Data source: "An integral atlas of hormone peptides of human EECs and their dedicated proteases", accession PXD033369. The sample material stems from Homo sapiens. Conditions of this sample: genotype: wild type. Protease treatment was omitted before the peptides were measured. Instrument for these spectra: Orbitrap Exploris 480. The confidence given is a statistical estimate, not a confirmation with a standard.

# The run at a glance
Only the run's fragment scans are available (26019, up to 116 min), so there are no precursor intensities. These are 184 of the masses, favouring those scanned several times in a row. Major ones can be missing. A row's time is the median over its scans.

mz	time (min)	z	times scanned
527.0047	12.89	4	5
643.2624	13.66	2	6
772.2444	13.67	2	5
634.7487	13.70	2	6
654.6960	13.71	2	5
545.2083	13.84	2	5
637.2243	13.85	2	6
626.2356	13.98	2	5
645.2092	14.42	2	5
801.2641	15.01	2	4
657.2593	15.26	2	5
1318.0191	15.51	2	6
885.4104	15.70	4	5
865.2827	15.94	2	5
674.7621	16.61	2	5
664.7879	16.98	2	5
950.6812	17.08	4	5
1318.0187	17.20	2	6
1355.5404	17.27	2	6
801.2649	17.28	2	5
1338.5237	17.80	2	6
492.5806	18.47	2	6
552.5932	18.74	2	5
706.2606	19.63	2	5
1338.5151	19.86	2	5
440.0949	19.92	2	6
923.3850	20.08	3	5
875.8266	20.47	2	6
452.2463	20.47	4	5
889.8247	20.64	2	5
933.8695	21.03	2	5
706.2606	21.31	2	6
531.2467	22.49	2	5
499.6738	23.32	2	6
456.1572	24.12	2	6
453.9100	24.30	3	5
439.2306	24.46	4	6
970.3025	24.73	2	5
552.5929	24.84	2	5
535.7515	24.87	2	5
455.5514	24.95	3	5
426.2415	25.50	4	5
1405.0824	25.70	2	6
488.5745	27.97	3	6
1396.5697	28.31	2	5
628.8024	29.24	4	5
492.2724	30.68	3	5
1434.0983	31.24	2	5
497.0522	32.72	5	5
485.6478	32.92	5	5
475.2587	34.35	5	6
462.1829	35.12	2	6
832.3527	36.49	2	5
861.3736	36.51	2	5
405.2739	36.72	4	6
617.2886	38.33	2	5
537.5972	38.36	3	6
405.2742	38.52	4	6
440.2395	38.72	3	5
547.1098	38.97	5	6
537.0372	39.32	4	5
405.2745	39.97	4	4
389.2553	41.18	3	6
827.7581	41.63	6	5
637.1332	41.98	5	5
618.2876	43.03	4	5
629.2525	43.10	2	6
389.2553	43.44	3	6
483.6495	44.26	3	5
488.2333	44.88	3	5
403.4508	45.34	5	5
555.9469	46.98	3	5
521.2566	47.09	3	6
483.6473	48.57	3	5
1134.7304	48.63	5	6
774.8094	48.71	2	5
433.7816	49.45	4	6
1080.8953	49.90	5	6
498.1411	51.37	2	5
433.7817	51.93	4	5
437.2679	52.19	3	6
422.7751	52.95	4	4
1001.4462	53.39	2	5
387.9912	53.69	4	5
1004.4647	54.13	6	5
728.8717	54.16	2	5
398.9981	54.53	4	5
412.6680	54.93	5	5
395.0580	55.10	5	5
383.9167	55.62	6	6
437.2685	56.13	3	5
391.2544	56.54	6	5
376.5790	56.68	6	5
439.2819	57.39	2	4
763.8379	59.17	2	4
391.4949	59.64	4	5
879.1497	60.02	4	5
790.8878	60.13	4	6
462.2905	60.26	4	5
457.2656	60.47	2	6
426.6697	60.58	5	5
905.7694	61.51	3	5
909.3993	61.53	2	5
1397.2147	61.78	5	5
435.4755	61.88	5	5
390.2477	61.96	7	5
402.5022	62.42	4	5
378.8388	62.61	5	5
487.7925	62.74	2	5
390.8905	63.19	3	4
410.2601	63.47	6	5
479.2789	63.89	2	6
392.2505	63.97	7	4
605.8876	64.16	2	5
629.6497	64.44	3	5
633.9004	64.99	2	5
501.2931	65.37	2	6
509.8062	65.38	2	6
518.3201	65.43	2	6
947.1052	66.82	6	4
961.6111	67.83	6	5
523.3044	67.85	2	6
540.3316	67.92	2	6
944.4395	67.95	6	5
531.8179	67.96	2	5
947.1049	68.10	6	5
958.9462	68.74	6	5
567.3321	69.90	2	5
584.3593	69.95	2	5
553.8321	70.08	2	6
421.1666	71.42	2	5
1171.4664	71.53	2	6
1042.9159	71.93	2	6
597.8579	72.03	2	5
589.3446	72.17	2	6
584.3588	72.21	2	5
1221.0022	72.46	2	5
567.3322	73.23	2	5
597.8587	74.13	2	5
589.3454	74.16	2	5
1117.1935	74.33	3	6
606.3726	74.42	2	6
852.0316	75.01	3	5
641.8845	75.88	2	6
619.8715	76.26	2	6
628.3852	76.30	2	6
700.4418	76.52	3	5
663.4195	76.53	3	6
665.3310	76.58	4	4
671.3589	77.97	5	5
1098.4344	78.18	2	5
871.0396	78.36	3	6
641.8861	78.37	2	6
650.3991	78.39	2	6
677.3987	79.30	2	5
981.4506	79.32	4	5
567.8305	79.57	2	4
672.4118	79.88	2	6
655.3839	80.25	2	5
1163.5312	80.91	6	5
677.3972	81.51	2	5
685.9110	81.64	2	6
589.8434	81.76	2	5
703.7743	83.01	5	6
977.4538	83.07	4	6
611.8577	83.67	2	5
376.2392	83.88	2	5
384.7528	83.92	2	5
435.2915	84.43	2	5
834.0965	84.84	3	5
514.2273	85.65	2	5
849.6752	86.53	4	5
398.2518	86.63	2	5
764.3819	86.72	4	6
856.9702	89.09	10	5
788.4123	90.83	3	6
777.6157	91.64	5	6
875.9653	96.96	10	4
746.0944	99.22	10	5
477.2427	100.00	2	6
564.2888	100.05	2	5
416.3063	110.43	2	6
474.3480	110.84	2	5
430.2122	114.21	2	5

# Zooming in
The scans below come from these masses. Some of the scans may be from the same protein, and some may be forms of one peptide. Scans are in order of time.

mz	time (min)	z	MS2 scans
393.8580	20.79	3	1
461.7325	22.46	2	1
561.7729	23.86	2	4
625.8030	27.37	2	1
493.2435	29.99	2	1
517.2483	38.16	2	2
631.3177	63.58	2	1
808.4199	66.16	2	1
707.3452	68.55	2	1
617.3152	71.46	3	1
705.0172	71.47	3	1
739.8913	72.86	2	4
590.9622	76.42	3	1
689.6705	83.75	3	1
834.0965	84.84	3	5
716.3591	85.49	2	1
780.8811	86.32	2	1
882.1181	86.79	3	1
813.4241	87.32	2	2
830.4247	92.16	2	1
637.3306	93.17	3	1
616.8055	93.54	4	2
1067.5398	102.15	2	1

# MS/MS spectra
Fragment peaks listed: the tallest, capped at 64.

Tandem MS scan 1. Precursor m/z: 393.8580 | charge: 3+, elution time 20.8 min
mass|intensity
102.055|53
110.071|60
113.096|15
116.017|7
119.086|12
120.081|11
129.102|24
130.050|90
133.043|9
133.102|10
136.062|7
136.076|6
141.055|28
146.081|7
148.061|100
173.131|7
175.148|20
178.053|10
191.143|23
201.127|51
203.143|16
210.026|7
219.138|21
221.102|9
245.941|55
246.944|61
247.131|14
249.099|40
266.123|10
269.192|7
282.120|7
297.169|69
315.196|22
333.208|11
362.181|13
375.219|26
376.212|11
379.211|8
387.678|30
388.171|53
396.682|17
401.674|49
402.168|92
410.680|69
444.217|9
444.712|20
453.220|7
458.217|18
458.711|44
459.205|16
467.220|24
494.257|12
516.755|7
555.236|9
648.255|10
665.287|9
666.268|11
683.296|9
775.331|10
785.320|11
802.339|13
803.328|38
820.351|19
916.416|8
Likeliest peptide: QHLC[Carbamidomethyl]GSHLVE (firm, 99%)
Protein: Insulin (INS, P01308) (or a close relative)
Matched peaks:
ion	m/z
y1	148.06
y2	247.13
b2	266.12
b3	379.21
b6	683.30
b7	820.35
b7++	410.68
b8++	467.22
b9++	516.76
y1-H2O	130.05
b2-NH3	249.10
b3-NH3	362.18
b6-H2O	665.29
b6-NH3	666.27
b7-H2O	802.34
b7-NH3	803.33
b7-H2O++	401.67
b7-NH3++	402.17
b8-NH3	916.42
b8-H2O++	458.22
b8-NH3++	458.71
GSH internal	282.12
imm. E	102.06
imm. H	110.07
imm. C(cam)	133.04

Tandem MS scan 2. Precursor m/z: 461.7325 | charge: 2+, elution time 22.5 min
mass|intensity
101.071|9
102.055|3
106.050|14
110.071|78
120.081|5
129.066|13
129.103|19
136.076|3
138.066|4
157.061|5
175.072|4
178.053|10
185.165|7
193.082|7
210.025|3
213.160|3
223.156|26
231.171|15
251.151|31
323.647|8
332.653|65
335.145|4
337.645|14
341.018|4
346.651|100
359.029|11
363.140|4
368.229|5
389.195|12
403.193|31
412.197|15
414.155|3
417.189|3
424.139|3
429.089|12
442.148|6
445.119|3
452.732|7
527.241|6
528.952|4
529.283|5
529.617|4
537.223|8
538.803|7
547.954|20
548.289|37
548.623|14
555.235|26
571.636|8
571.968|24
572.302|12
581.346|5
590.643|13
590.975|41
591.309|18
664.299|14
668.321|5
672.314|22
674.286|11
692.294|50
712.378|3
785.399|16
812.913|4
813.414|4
Likeliest peptide: HLC[Carbamidomethyl]GSHLV (firm, 99%)
Protein: Insulin (INS, P01308) (or a close relative)
Matched peaks:
ion	m/z
y2	231.17
y3	368.23
y6	672.31
y7	785.40
b2	251.15
b5	555.24
b6	692.29
b6++	346.65
b7++	403.19
y2-H2O	213.16
b5-H2O	537.22
b6-H2O	674.29
b6-H2O++	337.65
a2	223.16
a5	527.24
a6	664.30
precursor-H2O++	452.73
C[Carbamidomethyl]GSH internal	442.15
imm. H	110.07

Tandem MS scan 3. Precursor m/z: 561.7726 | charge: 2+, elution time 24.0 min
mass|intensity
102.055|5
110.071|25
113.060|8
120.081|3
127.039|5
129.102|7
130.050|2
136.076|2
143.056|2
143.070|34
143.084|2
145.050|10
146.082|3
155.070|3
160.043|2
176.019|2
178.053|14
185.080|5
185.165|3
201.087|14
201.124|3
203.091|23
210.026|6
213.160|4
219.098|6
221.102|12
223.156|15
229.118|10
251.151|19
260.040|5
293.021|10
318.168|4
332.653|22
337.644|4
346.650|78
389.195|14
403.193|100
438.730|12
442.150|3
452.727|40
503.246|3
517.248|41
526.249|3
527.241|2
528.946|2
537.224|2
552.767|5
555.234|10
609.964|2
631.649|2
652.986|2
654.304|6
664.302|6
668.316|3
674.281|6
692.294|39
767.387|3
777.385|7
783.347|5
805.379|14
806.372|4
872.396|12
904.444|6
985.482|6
Relative to scan 2, this peptide measures about 200.08 Da heavier. Shared peaks include that scan's b2, b5, b6, b6++ and b7++. Shifted by that mass: that scan's y6 to 872.40 (y8 here), y7 to 985.48 (y9 here).
Likeliest peptide: HLC[Carbamidomethyl]GSHLVEA (firm, 99%)
Protein: Insulin (INS, P01308) (or a close relative)
Matched peaks:
ion	m/z
y2	219.10
y3	318.17
y8	872.40
y9	985.48
b2	251.15
b5	555.23
b6	692.29
b6++	346.65
b7	805.38
b7++	403.19
b8	904.44
b8++	452.73
b9++	517.25
y2-H2O	201.09
b5-H2O	537.22
b6-H2O	674.28
b6-H2O++	337.64
a2	223.16
a5	527.24
a6	664.30
a7	777.39
precursor-H2O++	552.77
LV-CO internal	185.17
VE-CO internal	201.12
LV internal	213.16
VE internal	229.12
C[Carbamidomethyl]GSH internal	442.15
imm. E	102.06
imm. H	110.07

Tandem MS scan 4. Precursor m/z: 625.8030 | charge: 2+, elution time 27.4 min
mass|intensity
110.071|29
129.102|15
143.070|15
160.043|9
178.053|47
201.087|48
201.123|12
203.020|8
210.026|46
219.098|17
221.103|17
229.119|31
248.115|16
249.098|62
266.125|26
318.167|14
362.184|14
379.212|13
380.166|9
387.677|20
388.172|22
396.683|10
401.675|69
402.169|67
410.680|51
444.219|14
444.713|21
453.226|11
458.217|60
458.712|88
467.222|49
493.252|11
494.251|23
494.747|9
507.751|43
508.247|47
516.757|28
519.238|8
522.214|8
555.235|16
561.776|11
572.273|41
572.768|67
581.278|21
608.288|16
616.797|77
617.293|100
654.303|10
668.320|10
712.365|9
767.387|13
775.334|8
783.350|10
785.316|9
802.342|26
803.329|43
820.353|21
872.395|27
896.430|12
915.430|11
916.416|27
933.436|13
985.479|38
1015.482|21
Against scan 1, this peptide measures about 71.04 Da heavier. Shared peaks include scan 1's b2, b3, b7, b7++, b8++ and b9++. Moved by the same mass: scan 1's y1 to 219.10 (y2 here), y2 to 318.17 (y3 here).
Likeliest peptide: QHLC[Carbamidomethyl]GSHLVEA (firm, 99%)
Protein: Insulin (INS, P01308) (or a close relative)
Matched peaks:
ion	m/z
y2	219.10
y3	318.17
y7	712.37
y8	872.40
y9	985.48
y10++	561.78
b2	266.13
b3	379.21
b7	820.35
b7++	410.68
b8	933.44
b8++	467.22
b9++	516.76
b10++	581.28
y2-H2O	201.09
b2-H2O	248.12
b2-NH3	249.10
b3-NH3	362.18
b4-NH3	522.21
b7-H2O	802.34
b7-NH3	803.33
b7-H2O++	401.68
b7-NH3++	402.17
b8-H2O	915.43
b8-NH3	916.42
b8-H2O++	458.22
b8-NH3++	458.71
b9-NH3	1015.48
b9-H2O++	507.75
b9-NH3++	508.25
b10-H2O++	572.27
b10-NH3++	572.77
precursor-H2O++	616.80
precursor-NH3++	617.29
VE-CO internal	201.12
VE internal	229.12
imm. H	110.07

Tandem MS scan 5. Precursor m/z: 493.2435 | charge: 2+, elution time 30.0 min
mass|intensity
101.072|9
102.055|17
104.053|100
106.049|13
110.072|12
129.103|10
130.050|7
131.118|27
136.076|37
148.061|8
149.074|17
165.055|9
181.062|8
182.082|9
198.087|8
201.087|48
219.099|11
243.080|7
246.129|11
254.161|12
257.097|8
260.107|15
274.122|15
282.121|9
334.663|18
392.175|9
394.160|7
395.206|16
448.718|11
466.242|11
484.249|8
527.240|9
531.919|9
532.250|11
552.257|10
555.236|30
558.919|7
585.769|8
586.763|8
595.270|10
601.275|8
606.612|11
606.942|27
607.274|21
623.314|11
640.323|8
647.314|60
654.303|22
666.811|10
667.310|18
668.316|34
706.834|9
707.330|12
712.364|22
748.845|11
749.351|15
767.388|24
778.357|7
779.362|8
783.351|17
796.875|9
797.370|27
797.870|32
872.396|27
Relative to scan 3, the neutral mass is about 137.06 Da lighter. Shared peaks include scan 3's y2 and y8. Moved by the same mass, divided by the ion's charge: scan 3's b6 to 555.24 (b5 here), b7 to 668.32 (b6 here), b7++ to 334.66 (b6++ here), b8 to 767.39 (b7 here), b9++ to 448.72 (b8++ here).
Likeliest peptide: LC[Carbamidomethyl]GSHLVEA (firm, 99%)
Protein: Insulin (INS, P01308) (or a close relative)
Matched peaks:
ion	m/z
y2	219.10
y7	712.36
y8	872.40
b2	274.12
b5	555.24
b6	668.32
b6++	334.66
b7	767.39
b8++	448.72
y2-H2O	201.09
a2	246.13
a5	527.24
a6	640.32
GSH internal	282.12
GSHL internal	395.21
imm. E	102.06
imm. H	110.07

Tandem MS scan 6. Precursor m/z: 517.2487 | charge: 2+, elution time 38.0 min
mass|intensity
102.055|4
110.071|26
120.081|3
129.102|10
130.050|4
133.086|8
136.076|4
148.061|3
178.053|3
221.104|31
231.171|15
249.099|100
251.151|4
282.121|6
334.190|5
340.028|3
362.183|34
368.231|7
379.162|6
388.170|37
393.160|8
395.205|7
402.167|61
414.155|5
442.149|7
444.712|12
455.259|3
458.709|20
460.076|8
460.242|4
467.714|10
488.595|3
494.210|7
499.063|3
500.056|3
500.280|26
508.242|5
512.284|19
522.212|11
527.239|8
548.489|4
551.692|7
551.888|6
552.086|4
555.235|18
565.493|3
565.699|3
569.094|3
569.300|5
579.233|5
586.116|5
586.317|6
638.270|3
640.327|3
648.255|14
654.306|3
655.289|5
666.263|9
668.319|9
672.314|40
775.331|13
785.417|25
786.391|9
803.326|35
Compared with scan 2, the neutral mass is about 111.03 Da heavier. Shared peaks include scan 2's y2, y3 and y6. Moved by the same mass, divided by the ion's charge: scan 2's b2 to 362.18 (b3 here), b5 to 666.26 (b6 here), b6 to 803.33 (b7 here), b6++ to 402.17 (b7++ here), b7++ to 458.71 (b8++ here).
Likeliest peptide: [Gln->pyro-Glu]-QHLC[Carbamidomethyl]GSHLV (firm, 99%)
Protein: Insulin (INS, P01308) (or a close relative)
Matched peaks:
ion	m/z
y2	231.17
y3	368.23
y4	455.26
y5	512.28
y6	672.31
b2	249.10
b3	362.18
b4	522.21
b5	579.23
b6	666.26
b7	803.33
b7++	402.17
b8++	458.71
y6-H2O	654.31
b6-H2O	648.26
b7-H2O++	393.16
a2	221.10
a3	334.19
a6	638.27
a7	775.33
precursor-H2O++	508.24
HL internal	251.15
GSH internal	282.12
GSHL internal	395.21
C[Carbamidomethyl]GSH internal	442.15
imm. H	110.07

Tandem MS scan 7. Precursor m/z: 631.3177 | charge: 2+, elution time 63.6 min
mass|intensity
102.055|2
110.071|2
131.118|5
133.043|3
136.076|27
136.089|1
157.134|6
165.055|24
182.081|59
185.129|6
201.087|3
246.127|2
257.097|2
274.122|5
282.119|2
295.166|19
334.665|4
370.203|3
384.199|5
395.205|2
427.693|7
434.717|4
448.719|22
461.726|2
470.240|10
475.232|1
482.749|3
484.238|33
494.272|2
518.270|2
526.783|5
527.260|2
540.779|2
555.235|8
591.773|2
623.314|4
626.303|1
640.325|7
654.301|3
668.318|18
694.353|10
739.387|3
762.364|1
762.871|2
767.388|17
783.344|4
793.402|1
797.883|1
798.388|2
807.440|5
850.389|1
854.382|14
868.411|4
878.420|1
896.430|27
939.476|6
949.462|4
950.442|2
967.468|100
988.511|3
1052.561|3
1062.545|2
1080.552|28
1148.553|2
Relative to scan 5, the neutral mass is about 276.15 Da heavier. The peaks in common include scan 5's b2, b5, b6, b6++, b7 and b8++. Moved by the same mass: that scan's y7 to 988.51 (y9 here).
Likeliest peptide: LC[Carbamidomethyl]GSHLVEALY (firm, 99%)
Protein: Insulin (INS, P01308) (or a close relative)
Matched peaks:
ion	m/z
y1	182.08
y2	295.17
y9	988.51
b2	274.12
b5	555.24
b6	668.32
b6++	334.67
b7	767.39
b7++	384.20
b8	896.43
b8++	448.72
b9	967.47
b9++	484.24
b10	1080.55
b10++	540.78
b8-H2O	878.42
b9-H2O	949.46
b9-H2O++	475.23
b10-H2O	1062.55
a2	246.13
a6	640.33
a9	939.48
a10	1052.56
AL-CO internal	157.13
AL internal	185.13
EA internal	201.09
GSH internal	282.12
GSHL internal	395.21
imm. E	102.06
imm. H	110.07
imm. C(cam)	133.04
imm. Y	136.08

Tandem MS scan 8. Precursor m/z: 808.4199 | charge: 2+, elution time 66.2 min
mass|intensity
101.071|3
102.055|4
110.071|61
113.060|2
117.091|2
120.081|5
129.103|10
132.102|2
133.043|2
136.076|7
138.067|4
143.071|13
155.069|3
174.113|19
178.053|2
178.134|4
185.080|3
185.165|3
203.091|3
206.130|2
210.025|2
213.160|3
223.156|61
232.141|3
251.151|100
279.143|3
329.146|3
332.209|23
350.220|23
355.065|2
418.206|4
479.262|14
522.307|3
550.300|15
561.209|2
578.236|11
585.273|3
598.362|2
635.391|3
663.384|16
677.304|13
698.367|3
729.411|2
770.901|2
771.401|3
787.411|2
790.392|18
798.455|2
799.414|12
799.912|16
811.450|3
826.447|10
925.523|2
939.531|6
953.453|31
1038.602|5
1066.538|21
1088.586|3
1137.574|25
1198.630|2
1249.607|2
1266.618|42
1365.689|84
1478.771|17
Likeliest peptide: HLVEALYLVC[Carbamidomethyl]GERG (firm, 99%)
Protein: Insulin (INS, P01308) (or a close relative)
Matched peaks:
ion	m/z
y2	232.14
y4	418.21
y5	578.24
y6	677.30
y7	790.39
y8	953.45
y9	1066.54
y10	1137.57
y11	1266.62
y12	1365.69
y13	1478.77
b2	251.15
b3	350.22
b4	479.26
b5	550.30
b6	663.38
b7	826.45
b8	939.53
b9	1038.60
b10	1198.63
b13++	770.90
y5-NH3	561.21
b3-H2O	332.21
a2	223.16
a5	522.31
a6	635.39
a7	798.46
precursor-H2O++	799.41
precursor-NH3++	799.91
LV-CO internal	185.17
LV internal	213.16
imm. E	102.06
imm. H	110.07
imm. C(cam)	133.04
imm. Y	136.08
b13++ M+1	771.40

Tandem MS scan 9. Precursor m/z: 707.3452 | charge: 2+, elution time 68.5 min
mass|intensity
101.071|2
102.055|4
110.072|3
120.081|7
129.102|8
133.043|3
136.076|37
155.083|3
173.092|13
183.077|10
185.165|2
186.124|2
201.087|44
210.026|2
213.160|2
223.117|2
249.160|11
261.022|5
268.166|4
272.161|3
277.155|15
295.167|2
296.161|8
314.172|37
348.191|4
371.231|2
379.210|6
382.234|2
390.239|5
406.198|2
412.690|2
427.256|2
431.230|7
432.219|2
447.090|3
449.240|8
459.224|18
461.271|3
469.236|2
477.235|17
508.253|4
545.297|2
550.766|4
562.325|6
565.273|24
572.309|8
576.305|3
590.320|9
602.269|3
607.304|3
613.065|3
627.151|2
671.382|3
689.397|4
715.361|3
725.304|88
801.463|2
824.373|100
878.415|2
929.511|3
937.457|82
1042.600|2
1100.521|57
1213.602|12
Likeliest peptide: EALYLVC[Carbamidomethyl]GERGF (firm, 99%)
Protein: Insulin (INS, P01308) (or a close relative)
Matched peaks:
ion	m/z
y3	379.21
y4	508.25
y5	565.27
y6	725.30
y7	824.37
y7++	412.69
y8	937.46
y8++	469.24
y9	1100.52
y9++	550.77
y10	1213.60
y10++	607.30
b2	201.09
b3	314.17
b4	477.24
b5	590.32
b2-H2O	183.08
b3-H2O	296.16
b4-H2O	459.22
b5-H2O	572.31
b6-H2O	671.38
a1	102.06
a2	173.09
a4	449.24
a5	562.33
LV-CO internal	185.17
LV internal	213.16
LY-CO internal	249.16
LY internal	277.16
ALY internal	348.19
LYL internal	390.24
imm. F	120.08
imm. C(cam)	133.04
imm. Y	136.08

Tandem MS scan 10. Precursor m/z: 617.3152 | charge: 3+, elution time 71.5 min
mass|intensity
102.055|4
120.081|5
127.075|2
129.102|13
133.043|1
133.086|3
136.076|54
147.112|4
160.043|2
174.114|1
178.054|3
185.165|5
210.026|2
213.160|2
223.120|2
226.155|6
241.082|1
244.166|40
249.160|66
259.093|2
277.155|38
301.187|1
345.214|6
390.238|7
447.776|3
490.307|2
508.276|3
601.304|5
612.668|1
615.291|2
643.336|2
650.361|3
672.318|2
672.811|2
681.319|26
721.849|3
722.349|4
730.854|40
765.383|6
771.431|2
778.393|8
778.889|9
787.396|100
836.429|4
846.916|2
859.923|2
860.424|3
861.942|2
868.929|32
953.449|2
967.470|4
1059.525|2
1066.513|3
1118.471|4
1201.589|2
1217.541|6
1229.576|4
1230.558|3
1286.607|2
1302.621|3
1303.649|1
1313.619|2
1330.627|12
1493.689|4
Likeliest peptide: LYLVC[Carbamidomethyl]GERGFFYTPK (firm, 99%)
Protein: Insulin (INS, P01308) (or a close relative)
Matched peaks:
ion	m/z
y1	147.11
y2	244.17
y3	345.21
y4	508.28
y10++	601.30
y11++	681.32
y12++	730.85
y13++	787.40
y14++	868.93
b2	277.16
b3	390.24
y1-H2O	129.10
y2-H2O	226.16
y11-H2O++	672.32
y11-NH3++	672.81
y12-H2O++	721.85
y13-H2O++	778.39
y13-NH3++	778.89
y14-H2O++	859.92
a2	249.16
LV-CO internal	185.17
LV internal	213.16
imm. E	102.06
imm. F	120.08
imm. C(cam)	133.04
imm. Y	136.08
y12-H2O++ M+1	722.35
y14-H2O++ M+1	860.42

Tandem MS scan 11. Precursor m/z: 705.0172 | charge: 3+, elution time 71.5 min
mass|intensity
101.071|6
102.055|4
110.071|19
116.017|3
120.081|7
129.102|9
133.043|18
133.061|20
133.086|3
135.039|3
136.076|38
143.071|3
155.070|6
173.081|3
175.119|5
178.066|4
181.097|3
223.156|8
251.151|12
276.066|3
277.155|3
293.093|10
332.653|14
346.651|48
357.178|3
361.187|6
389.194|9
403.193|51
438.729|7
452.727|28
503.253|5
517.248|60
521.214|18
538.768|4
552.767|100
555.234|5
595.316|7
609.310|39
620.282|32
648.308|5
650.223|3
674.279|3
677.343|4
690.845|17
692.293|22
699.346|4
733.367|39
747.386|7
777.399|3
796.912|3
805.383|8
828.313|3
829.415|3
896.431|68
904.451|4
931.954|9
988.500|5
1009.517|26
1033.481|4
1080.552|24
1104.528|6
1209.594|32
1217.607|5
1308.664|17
Relative to scan 3, this peptide measures about 990.50 Da heavier. Shared peaks include scan 3's b5, b6, b6++, b7, b7++, b8, b8++ and b9++. Moved by the same mass: that scan's y2 to 1209.59 (y10 here), y3 to 1308.66 (y11 here).
Likeliest peptide: HLC[Carbamidomethyl]GSHLVEALYLVC[Carbamidomethyl]GER (firm, 99%)
Protein: Insulin (INS, P01308) (or a close relative)
Matched peaks:
ion	m/z
y1	175.12
y3	361.19
y3++	181.10
y4	521.21
y5	620.28
y6	733.37
y7	896.43
y8	1009.52
y9	1080.55
y10	1209.59
y11	1308.66
y16++	931.95
y17++	988.50
b2	251.15
b5	555.23
b6	692.29
b6++	346.65
b7	805.38
b7++	403.19
b8	904.45
b8++	452.73
b9	1033.48
b9++	517.25
b10	1104.53
b10++	552.77
b11	1217.61
b11++	609.31
b12++	690.85
b13++	747.39
b14++	796.91
b6-H2O	674.28
a2	223.16
precursor-NH3+++	699.35
LY internal	277.16
imm. E	102.06
imm. H	110.07
imm. C(cam)	133.04
imm. Y	136.08

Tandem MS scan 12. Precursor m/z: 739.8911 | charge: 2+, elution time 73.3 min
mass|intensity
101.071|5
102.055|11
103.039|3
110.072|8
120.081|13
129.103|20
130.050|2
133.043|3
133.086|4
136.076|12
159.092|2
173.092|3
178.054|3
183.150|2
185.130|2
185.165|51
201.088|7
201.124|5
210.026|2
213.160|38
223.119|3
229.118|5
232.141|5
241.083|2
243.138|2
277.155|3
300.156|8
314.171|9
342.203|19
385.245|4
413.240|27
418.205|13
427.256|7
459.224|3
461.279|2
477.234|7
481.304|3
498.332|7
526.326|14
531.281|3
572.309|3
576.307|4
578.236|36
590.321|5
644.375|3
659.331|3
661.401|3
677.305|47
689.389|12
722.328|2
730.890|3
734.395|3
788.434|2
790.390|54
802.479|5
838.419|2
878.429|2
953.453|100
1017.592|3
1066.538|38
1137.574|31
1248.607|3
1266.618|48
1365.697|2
Relative to scan 8, the neutral mass is about 137.06 Da lighter. Recurring here: scan 8's y5, y6, y7, y8, y9, y10, y11 and y12. Shifted by that mass: that scan's b3 to 213.16 (b2 here), b4 to 342.20 (b3 here), b5 to 413.24 (b4 here), b6 to 526.33 (b5 here), b7 to 689.39 (b6 here).
Likeliest peptide: LVEALYLVC[Carbamidomethyl]GERG (firm, 99%)
Protein: Insulin (INS, P01308) (or a close relative)
Matched peaks:
ion	m/z
y2	232.14
y4	418.21
y5	578.24
y6	677.31
y7	790.39
y8	953.45
y8++	477.23
y9	1066.54
y10	1137.57
y11	1266.62
y12	1365.70
b2	213.16
b3	342.20
b4	413.24
b5	526.33
b6	689.39
b7	802.48
y11-H2O	1248.61
a2	185.17
a4	385.25
a5	498.33
precursor-H2O++	730.89
EA-CO internal	173.09
AL internal	185.13
EA internal	201.09
VE-CO internal	201.12
VE internal	229.12
LY internal	277.16
VEA internal	300.16
EAL internal	314.17
ALYL internal	461.28
imm. E	102.06
imm. C(cam)	133.04
imm. Y	136.08

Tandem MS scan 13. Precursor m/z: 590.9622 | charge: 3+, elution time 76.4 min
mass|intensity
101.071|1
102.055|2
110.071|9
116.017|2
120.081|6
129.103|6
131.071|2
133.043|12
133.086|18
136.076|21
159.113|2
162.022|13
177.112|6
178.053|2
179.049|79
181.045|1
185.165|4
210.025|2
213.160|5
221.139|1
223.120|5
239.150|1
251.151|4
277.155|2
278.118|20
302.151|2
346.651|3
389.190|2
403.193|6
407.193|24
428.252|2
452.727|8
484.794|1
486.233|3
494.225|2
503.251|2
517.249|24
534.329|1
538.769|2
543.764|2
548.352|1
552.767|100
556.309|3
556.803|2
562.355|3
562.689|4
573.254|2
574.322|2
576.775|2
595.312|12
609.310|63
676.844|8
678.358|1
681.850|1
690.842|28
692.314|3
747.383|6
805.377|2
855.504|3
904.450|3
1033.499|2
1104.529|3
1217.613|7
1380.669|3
Against scan 11, this peptide measures about 342.16 Da lighter. Shared peaks include scan 11's b9, b9++, b10, b10++, b11, b11++, b12++ and b13++. Shifted by that mass: scan 11's y4 to 179.05 (y1 here), y5 to 278.12 (y2 here).
Likeliest peptide: HLC[Carbamidomethyl]GSHLVEALYLVC[Carbamidomethyl] (firm, 99%)
Protein: Insulin (INS, P01308) (or a close relative)
Matched peaks:
ion	m/z
y1	179.05
y2	278.12
b2	251.15
b6++	346.65
b7	805.38
b7++	403.19
b8	904.45
b8++	452.73
b9	1033.50
b9++	517.25
b10	1104.53
b10++	552.77
b11	1217.61
b11++	609.31
b12	1380.67
b12++	690.84
b13++	747.38
b10-H2O++	543.76
LV-CO internal	185.17
LV internal	213.16
LY internal	277.16
imm. E	102.06
imm. H	110.07
imm. C(cam)	133.04
imm. Y	136.08

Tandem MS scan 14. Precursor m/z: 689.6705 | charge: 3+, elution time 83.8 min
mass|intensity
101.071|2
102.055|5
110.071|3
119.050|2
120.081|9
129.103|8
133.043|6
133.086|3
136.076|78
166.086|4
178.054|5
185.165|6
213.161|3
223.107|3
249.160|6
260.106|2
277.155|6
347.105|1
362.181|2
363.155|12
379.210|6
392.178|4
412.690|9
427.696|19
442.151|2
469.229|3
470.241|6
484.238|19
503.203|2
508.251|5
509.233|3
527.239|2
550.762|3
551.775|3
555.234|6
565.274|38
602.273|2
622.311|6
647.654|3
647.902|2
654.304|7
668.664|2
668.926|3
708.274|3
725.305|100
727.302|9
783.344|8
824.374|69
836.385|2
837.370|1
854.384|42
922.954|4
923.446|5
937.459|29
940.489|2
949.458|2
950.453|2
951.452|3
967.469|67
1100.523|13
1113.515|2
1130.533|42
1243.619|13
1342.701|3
Against scan 9, the neutral mass is about 653.31 Da heavier. Recurring here: scan 9's y5, y6, y7, y7++, y8, y8++, y9 and y9++. Shifted by that mass: that scan's b2 to 854.38 (b8 here), b3 to 967.47 (b9 here), b4 to 1130.53 (b10 here), b5 to 1243.62 (b11 here).
Likeliest peptide: C[Carbamidomethyl]GSHLVEALYLVC[Carbamidomethyl]GERGF (good, 90%)
Protein: Insulin (INS, P01308) (or a close relative)
Matched peaks:
ion	m/z
y1	166.09
y2	223.11
y3	379.21
y4	508.25
y5	565.27
y6	725.31
y6++	363.16
y7	824.37
y7++	412.69
y8	937.46
y8++	469.23
y9	1100.52
y9++	550.76
b4	442.15
b5	555.23
b6	654.30
b7	783.34
b7++	392.18
b8	854.38
b8++	427.70
b9	967.47
b9++	484.24
b10	1130.53
b11	1243.62
b11++	622.31
b16++	922.95
b17++	951.45
y3-NH3	362.18
y6-NH3	708.27
b9-H2O	949.46
a1	133.04
a5	527.24
LV-CO internal	185.17
LV internal	213.16
LY-CO internal	249.16
VC[Carbamidomethyl] internal	260.11
LY internal	277.16
C[Carbamidomethyl]GE internal	347.11
C[Carbamidomethyl]GER internal	503.20
imm. E	102.06
imm. H	110.07
imm. F	120.08
imm. Y	136.08
b9-H2O M+1	950.45

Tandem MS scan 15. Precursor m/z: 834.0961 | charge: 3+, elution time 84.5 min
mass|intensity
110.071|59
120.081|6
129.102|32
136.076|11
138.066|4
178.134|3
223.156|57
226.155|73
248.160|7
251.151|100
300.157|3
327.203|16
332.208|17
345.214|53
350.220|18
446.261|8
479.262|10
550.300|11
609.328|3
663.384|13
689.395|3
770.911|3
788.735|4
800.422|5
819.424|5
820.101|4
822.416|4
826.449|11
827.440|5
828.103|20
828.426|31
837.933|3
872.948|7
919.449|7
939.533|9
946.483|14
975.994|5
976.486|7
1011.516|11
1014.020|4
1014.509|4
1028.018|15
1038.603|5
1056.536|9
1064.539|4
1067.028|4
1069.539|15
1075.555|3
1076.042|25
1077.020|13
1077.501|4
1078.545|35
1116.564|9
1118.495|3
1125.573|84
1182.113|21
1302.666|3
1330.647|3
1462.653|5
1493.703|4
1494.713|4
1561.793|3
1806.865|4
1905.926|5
Relative to scan 8, this peptide measures about 884.44 Da heavier. The peaks in common include scan 8's b3, b4, b5, b6, b7, b8, b9 and b13++. Moved by the same mass: scan 8's y4 to 1302.67 (y11 here).
Likeliest peptide: HLVEALYLVC[Carbamidomethyl]GERGFFYTPKT (firm, 99%)
Protein: Insulin (INS, P01308) (or a close relative)
Matched peaks:
ion	m/z
y2	248.16
y3	345.21
y4	446.26
y5	609.33
y11	1302.67
y15++	919.45
y16++	975.99
y17++	1011.52
y18++	1076.04
y19++	1125.57
y20++	1182.11
b2	251.15
b3	350.22
b4	479.26
b5	550.30
b6	663.38
b7	826.45
b8	939.53
b9	1038.60
b13++	770.91
b15++	872.95
b16++	946.48
b17++	1028.02
b18++	1078.55
y3-H2O	327.20
y18-H2O++	1067.03
b3-H2O	332.21
b18-H2O++	1069.54
a2	223.16
precursor-H2O+++	828.10
precursor-NH3+++	828.43
PK internal	226.16
VEA internal	300.16
imm. H	110.07
imm. F	120.08
imm. Y	136.08

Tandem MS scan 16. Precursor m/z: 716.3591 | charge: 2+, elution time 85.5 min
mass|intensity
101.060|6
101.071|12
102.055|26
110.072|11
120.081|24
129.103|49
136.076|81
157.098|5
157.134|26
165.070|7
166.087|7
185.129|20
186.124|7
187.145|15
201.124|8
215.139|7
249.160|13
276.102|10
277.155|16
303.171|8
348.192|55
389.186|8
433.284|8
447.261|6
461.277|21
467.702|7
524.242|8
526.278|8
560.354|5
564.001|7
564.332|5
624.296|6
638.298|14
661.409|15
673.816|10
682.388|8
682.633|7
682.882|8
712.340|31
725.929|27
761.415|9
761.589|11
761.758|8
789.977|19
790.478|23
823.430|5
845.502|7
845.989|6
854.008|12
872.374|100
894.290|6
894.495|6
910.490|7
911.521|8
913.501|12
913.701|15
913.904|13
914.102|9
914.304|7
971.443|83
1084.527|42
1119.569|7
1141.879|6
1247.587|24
Likeliest peptide: ALYLVC[Carbamidomethyl]GERGFF (firm, 99%)
Protein: Insulin (INS, P01308) (or a close relative)
Matched peaks:
ion	m/z
y1	166.09
y4	526.28
y6	712.34
y7	872.37
y8	971.44
y9	1084.53
y10	1247.59
y10++	624.30
b2	185.13
b3	348.19
b4	461.28
b10	1119.57
y5-NH3	638.30
a2	157.13
a4	433.28
LY-CO internal	249.16
LY internal	277.16
imm. E	102.06
imm. F	120.08
imm. Y	136.08

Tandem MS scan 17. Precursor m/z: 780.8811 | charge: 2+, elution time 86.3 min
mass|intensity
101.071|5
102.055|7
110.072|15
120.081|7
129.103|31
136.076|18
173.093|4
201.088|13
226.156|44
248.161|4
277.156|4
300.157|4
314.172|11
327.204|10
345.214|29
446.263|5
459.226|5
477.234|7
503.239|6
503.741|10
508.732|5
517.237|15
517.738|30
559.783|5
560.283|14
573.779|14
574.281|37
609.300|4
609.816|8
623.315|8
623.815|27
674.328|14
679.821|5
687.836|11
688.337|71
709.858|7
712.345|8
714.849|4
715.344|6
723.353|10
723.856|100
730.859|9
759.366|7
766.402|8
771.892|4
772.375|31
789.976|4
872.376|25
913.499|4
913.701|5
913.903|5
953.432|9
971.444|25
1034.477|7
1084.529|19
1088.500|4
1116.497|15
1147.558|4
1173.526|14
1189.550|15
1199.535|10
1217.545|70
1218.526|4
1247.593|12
Against scan 16, this peptide measures about 129.04 Da heavier. Recurring here: scan 16's y6, y7, y8, y9 and y10. Moved by the same mass: scan 16's b2 to 314.17 (b3 here), b3 to 477.23 (b4 here).
Likeliest peptide: EALYLVC[Carbamidomethyl]GERGFF (firm, 99%)
Protein: Insulin (INS, P01308) (or a close relative)
Matched peaks:
ion	m/z
y6	712.35
y7	872.38
y8	971.44
y9	1084.53
y10	1247.59
b2	201.09
b3	314.17
b4	477.23
y8-H2O	953.43
b4-H2O	459.23
a1	102.06
a2	173.09
precursor-NH3++	772.38
imm. F	120.08
imm. Y	136.08

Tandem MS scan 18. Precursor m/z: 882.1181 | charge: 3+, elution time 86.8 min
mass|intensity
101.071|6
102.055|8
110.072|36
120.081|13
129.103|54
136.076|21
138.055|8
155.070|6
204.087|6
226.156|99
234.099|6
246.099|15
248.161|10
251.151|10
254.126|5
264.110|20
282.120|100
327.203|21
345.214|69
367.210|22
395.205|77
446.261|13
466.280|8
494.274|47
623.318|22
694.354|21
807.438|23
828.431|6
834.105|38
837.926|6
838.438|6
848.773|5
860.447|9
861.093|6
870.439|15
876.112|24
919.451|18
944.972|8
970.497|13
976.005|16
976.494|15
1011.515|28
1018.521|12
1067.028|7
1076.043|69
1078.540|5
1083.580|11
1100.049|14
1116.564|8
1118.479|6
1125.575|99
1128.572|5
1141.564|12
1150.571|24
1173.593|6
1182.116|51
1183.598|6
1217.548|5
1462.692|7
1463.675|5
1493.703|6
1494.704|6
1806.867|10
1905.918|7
Relative to scan 15, the neutral mass is about 144.07 Da heavier. The peaks in common include that scan's y3, y4, y15++, y16++, y17++, y18++, y19++ and y20++. Moved by the same mass: that scan's b3 to 494.27 (b5 here), b4 to 623.32 (b6 here), b5 to 694.35 (b7 here), b6 to 807.44 (b8 here), b7 to 970.50 (b9 here).
Likeliest peptide: GSHLVEALYLVC[Carbamidomethyl]GERGFFYTPKT (firm, 99%)
Protein: Insulin (INS, P01308) (or a close relative)
Matched peaks:
ion	m/z
y2	248.16
y3	345.21
y4	446.26
y9	1116.56
y12	1462.69
y14++	837.93
y15++	919.45
y16++	976.01
y17++	1011.52
y18++	1076.04
y19++	1125.58
y20++	1182.12
b3	282.12
b4	395.21
b5	494.27
b6	623.32
b7	694.35
b8	807.44
b9	970.50
b10	1083.58
b17++	944.97
b18++	1018.52
b19++	1100.05
b20++	1150.57
y1-H2O	102.06
y3-H2O	327.20
y18-H2O++	1067.03
y20-NH3++	1173.59
b3-H2O	264.11
b20-H2O++	1141.56
a3	254.13
a4	367.21
a5	466.28
precursor-H2O+++	876.11
PK internal	226.16
HL internal	251.15
imm. H	110.07
imm. F	120.08
imm. Y	136.08

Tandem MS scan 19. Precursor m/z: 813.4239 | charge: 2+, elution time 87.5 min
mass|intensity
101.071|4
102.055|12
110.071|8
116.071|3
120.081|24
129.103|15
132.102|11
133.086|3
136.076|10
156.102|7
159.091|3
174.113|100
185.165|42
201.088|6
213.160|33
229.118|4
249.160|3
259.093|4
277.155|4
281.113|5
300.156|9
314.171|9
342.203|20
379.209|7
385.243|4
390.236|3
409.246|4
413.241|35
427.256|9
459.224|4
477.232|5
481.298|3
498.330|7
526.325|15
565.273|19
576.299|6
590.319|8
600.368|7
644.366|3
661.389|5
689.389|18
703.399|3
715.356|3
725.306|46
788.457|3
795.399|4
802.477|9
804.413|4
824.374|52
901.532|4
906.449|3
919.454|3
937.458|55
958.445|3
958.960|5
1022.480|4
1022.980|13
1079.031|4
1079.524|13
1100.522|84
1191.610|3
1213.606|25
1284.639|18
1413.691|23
Compared with scan 12, this peptide measures about 147.07 Da heavier. Recurring here: that scan's b2, b3, b4, b5, b6 and b7. Moved by the same mass: scan 12's y2 to 379.21 (y3 here), y4 to 565.27 (y5 here), y5 to 725.31 (y6 here), y6 to 824.37 (y7 here), y7 to 937.46 (y8 here).
Likeliest peptide: LVEALYLVC[Carbamidomethyl]GERGF (firm, 99%)
Protein: Insulin (INS, P01308) (or a close relative)
Matched peaks:
ion	m/z
y3	379.21
y5	565.27
y6	725.31
y7	824.37
y8	937.46
y9	1100.52
y10	1213.61
y11	1284.64
y12	1413.69
b2	213.16
b3	342.20
b4	413.24
b5	526.33
b6	689.39
b7	802.48
y8-H2O	919.45
a2	185.17
a4	385.24
a5	498.33
a6	661.39
precursor-H2O++	804.41
EA internal	201.09
VE internal	229.12
LY-CO internal	249.16
LY internal	277.16
VEA internal	300.16
EAL internal	314.17
imm. E	102.06
imm. F	120.08
imm. Y	136.08

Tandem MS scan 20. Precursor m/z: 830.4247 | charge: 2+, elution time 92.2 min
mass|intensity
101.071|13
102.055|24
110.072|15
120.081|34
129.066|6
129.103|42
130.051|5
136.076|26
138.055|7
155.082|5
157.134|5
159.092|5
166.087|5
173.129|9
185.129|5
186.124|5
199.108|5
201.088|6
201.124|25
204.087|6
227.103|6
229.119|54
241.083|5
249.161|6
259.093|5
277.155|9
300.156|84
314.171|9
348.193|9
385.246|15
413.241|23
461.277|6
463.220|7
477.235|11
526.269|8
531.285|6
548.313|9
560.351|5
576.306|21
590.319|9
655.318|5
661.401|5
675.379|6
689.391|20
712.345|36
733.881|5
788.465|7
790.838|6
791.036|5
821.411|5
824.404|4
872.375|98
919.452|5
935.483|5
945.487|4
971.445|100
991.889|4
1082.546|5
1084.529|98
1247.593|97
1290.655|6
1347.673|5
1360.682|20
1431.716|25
Relative to scan 17, this peptide measures about 99.09 Da heavier. Recurring here: that scan's y6, y7, y8, y9 and y10.
Likeliest peptide: VEALYLVC[Carbamidomethyl]GERGFF (good, 90%)
Protein: Insulin (INS, P01308) (or a close relative)
Matched peaks:
ion	m/z
y1	166.09
y5	655.32
y6	712.35
y7	872.38
y8	971.45
y9	1084.53
y10	1247.59
y11	1360.68
y12	1431.72
b2	229.12
b3	300.16
b4	413.24
b5	576.31
b6	689.39
b7	788.47
b11	1290.66
b12	1347.67
a2	201.12
a4	385.25
a5	548.31
precursor-H2O++	821.41
AL-CO internal	157.13
AL internal	185.13
EA internal	201.09
LY-CO internal	249.16
LY internal	277.16
EAL internal	314.17
ALY internal	348.19
ALYL internal	461.28
EALY internal	477.24
imm. E	102.06
imm. F	120.08
imm. Y	136.08

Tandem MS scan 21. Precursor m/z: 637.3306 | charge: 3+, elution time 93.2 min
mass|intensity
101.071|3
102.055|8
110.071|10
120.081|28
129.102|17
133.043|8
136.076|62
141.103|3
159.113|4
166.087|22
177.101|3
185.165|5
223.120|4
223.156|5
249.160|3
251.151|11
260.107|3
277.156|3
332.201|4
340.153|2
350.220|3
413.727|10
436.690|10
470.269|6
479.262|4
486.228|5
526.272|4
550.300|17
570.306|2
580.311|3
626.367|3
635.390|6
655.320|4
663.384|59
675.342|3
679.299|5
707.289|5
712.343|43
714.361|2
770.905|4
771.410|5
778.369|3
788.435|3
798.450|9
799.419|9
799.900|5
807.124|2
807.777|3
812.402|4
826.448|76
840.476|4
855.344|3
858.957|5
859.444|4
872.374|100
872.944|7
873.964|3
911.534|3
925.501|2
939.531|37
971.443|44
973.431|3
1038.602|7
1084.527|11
Against scan 20, this peptide measures about 250.14 Da heavier. The peaks in common include that scan's y1, y5, y6, y7, y8 and y9. Shifted by that mass: that scan's b2 to 479.26 (b4 here), b3 to 550.30 (b5 here), b4 to 663.38 (b6 here), b5 to 826.45 (b7 here), b6 to 939.53 (b8 here).
Likeliest peptide: HLVEALYLVC[Carbamidomethyl]GERGFF (firm, 99%)
Protein: Insulin (INS, P01308) (or a close relative)
Matched peaks:
ion	m/z
y1	166.09
y5	655.32
y6	712.34
y7	872.37
y7++	436.69
y8	971.44
y8++	486.23
y9	1084.53
b2	251.15
b3	350.22
b4	479.26
b5	550.30
b6	663.38
b7	826.45
b7++	413.73
b8	939.53
b8++	470.27
b9	1038.60
b13++	770.91
b14++	799.42
b15++	872.94
y7-NH3	855.34
a2	223.16
a6	635.39
a7	798.45
a8	911.53
LY-CO internal	249.16
VC[Carbamidomethyl] internal	260.11
LY internal	277.16
imm. E	102.06
imm. H	110.07
imm. F	120.08
imm. C(cam)	133.04
imm. Y	136.08
b13++ M+1	771.41

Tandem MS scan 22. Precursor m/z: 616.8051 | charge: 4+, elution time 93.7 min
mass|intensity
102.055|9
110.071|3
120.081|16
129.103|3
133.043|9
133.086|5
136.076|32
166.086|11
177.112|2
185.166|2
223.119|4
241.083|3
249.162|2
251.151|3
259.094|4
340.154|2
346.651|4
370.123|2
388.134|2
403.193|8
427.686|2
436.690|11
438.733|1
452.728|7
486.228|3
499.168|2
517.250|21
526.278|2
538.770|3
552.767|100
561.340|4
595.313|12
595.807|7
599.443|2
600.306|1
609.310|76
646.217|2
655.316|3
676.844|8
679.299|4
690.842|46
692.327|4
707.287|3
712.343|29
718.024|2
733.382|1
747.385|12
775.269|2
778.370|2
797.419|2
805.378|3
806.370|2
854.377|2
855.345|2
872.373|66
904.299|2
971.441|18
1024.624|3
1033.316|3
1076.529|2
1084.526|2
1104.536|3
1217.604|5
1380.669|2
Against scan 11, the neutral mass is about 351.16 Da heavier. Recurring here: scan 11's b8++, b9++, b10, b10++, b11, b11++, b12++ and b13++. Moved by the same mass: that scan's y1 to 526.28 (y4 here), y3 to 712.34 (y6 here), y4 to 872.37 (y7 here), y5 to 971.44 (y8 here), y6 to 1084.53 (y9 here).
Likeliest peptide: HLC[Carbamidomethyl]GSHLVEALYLVC[Carbamidomethyl]GERGFF (firm, 99%)
Protein: Insulin (INS, P01308) (or a close relative)
Matched peaks:
ion	m/z
y1	166.09
y4	526.28
y5	655.32
y6	712.34
y7	872.37
y7++	436.69
y8	971.44
y8++	486.23
y9	1084.53
b2	251.15
b6++	346.65
b7	805.38
b7++	403.19
b8++	452.73
b9++	517.25
b10	1104.54
b10++	552.77
b11	1217.60
b11++	609.31
b12	1380.67
b12++	690.84
b13++	747.39
b19++	1076.53
b19+++	718.02
y7-NH3	855.35
y7-H2O++	427.69
b11-H2O++	600.31
imm. E	102.06
imm. H	110.07
imm. F	120.08
imm. C(cam)	133.04
imm. Y	136.08

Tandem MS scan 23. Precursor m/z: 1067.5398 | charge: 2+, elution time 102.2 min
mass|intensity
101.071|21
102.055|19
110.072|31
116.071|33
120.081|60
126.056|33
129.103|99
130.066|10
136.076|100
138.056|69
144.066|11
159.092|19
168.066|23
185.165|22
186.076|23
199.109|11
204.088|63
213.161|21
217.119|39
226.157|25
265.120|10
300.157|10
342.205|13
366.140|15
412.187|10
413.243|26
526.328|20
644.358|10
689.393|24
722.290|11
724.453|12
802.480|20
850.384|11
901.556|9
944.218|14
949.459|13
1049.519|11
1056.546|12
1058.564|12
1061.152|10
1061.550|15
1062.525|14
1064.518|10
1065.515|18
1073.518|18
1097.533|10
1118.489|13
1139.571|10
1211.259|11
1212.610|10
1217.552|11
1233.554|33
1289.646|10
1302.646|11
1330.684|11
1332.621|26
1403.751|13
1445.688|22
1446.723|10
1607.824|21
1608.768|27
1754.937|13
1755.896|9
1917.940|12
Compared with scan 19, this peptide measures about 508.23 Da heavier. The peaks in common include scan 19's b2, b3, b4, b5, b6 and b7. Shifted by that mass: that scan's y5 to 1073.52 (y9 here), y6 to 1233.55 (y10 here), y7 to 1332.62 (y11 here), y8 to 1445.69 (y12 here), y9 to 1608.77 (y13 here).
Likeliest peptide: LVEALYLVC[Carbamidomethyl]GERGFFYTP (firm, 99%)
Protein: Insulin (INS, P01308) (or a close relative)
Matched peaks:
ion	m/z
y1	116.07
y2	217.12
y9	1073.52
y10	1233.55
y11	1332.62
y12	1445.69
y13	1608.77
b2	213.16
b3	342.21
b4	413.24
b5	526.33
b6	689.39
b7	802.48
b8	901.56
b12	1403.75
b14	1607.82
b15	1754.94
b16	1917.94
y2-H2O	199.11
a2	185.17
YT internal	265.12
VEA internal	300.16
FYT internal	412.19
imm. E	102.06
imm. F	120.08
imm. Y	136.08

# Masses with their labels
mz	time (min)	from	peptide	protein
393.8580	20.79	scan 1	QHLC[Carbamidomethyl]GSHLVE	INS (or a close relative)
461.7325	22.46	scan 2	HLC[Carbamidomethyl]GSHLV	INS (or a close relative)
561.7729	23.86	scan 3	HLC[Carbamidomethyl]GSHLVEA	INS (or a close relative)
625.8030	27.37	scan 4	QHLC[Carbamidomethyl]GSHLVEA	INS (or a close relative)
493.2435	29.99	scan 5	LC[Carbamidomethyl]GSHLVEA	INS (or a close relative)
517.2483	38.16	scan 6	[Gln->pyro-Glu]-QHLC[Carbamidomethyl]GSHLV	INS (or a close relative)
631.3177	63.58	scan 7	LC[Carbamidomethyl]GSHLVEALY	INS (or a close relative)
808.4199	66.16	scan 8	HLVEALYLVC[Carbamidomethyl]GERG	INS (or a close relative)
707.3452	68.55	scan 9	EALYLVC[Carbamidomethyl]GERGF	INS (or a close relative)
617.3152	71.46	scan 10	LYLVC[Carbamidomethyl]GERGFFYTPK	INS (or a close relative)
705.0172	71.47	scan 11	HLC[Carbamidomethyl]GSHLVEALYLVC[Carbamidomethyl]GER	INS (or a close relative)
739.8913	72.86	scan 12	LVEALYLVC[Carbamidomethyl]GERG	INS (or a close relative)
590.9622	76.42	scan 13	HLC[Carbamidomethyl]GSHLVEALYLVC[Carbamidomethyl]	INS (or a close relative)
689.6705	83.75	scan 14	C[Carbamidomethyl]GSHLVEALYLVC[Carbamidomethyl]GERGF	INS (or a close relative)
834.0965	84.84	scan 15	HLVEALYLVC[Carbamidomethyl]GERGFFYTPKT	INS (or a close relative)
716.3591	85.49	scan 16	ALYLVC[Carbamidomethyl]GERGFF	INS (or a close relative)
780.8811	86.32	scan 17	EALYLVC[Carbamidomethyl]GERGFF	INS (or a close relative)
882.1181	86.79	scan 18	GSHLVEALYLVC[Carbamidomethyl]GERGFFYTPKT	INS (or a close relative)
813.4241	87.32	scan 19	LVEALYLVC[Carbamidomethyl]GERGF	INS (or a close relative)
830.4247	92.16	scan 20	VEALYLVC[Carbamidomethyl]GERGFF	INS (or a close relative)
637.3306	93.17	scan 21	HLVEALYLVC[Carbamidomethyl]GERGFF	INS (or a close relative)
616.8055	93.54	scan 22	HLC[Carbamidomethyl]GSHLVEALYLVC[Carbamidomethyl]GERGFF	INS (or a close relative)
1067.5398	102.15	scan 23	LVEALYLVC[Carbamidomethyl]GERGFFYTP	INS (or a close relative)

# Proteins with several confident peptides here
- Scans 1, 2, 3, 4, 5, 6, 7, 8, 9, 10, 11, 12, 13, 14, 15, 16, 17, 18, 19, 20, 21, 22 and 23: 23 peptides of Insulin (INS, P01308). These scans cover residues 28-54 of its 110 residues. Each could also come from a close relative.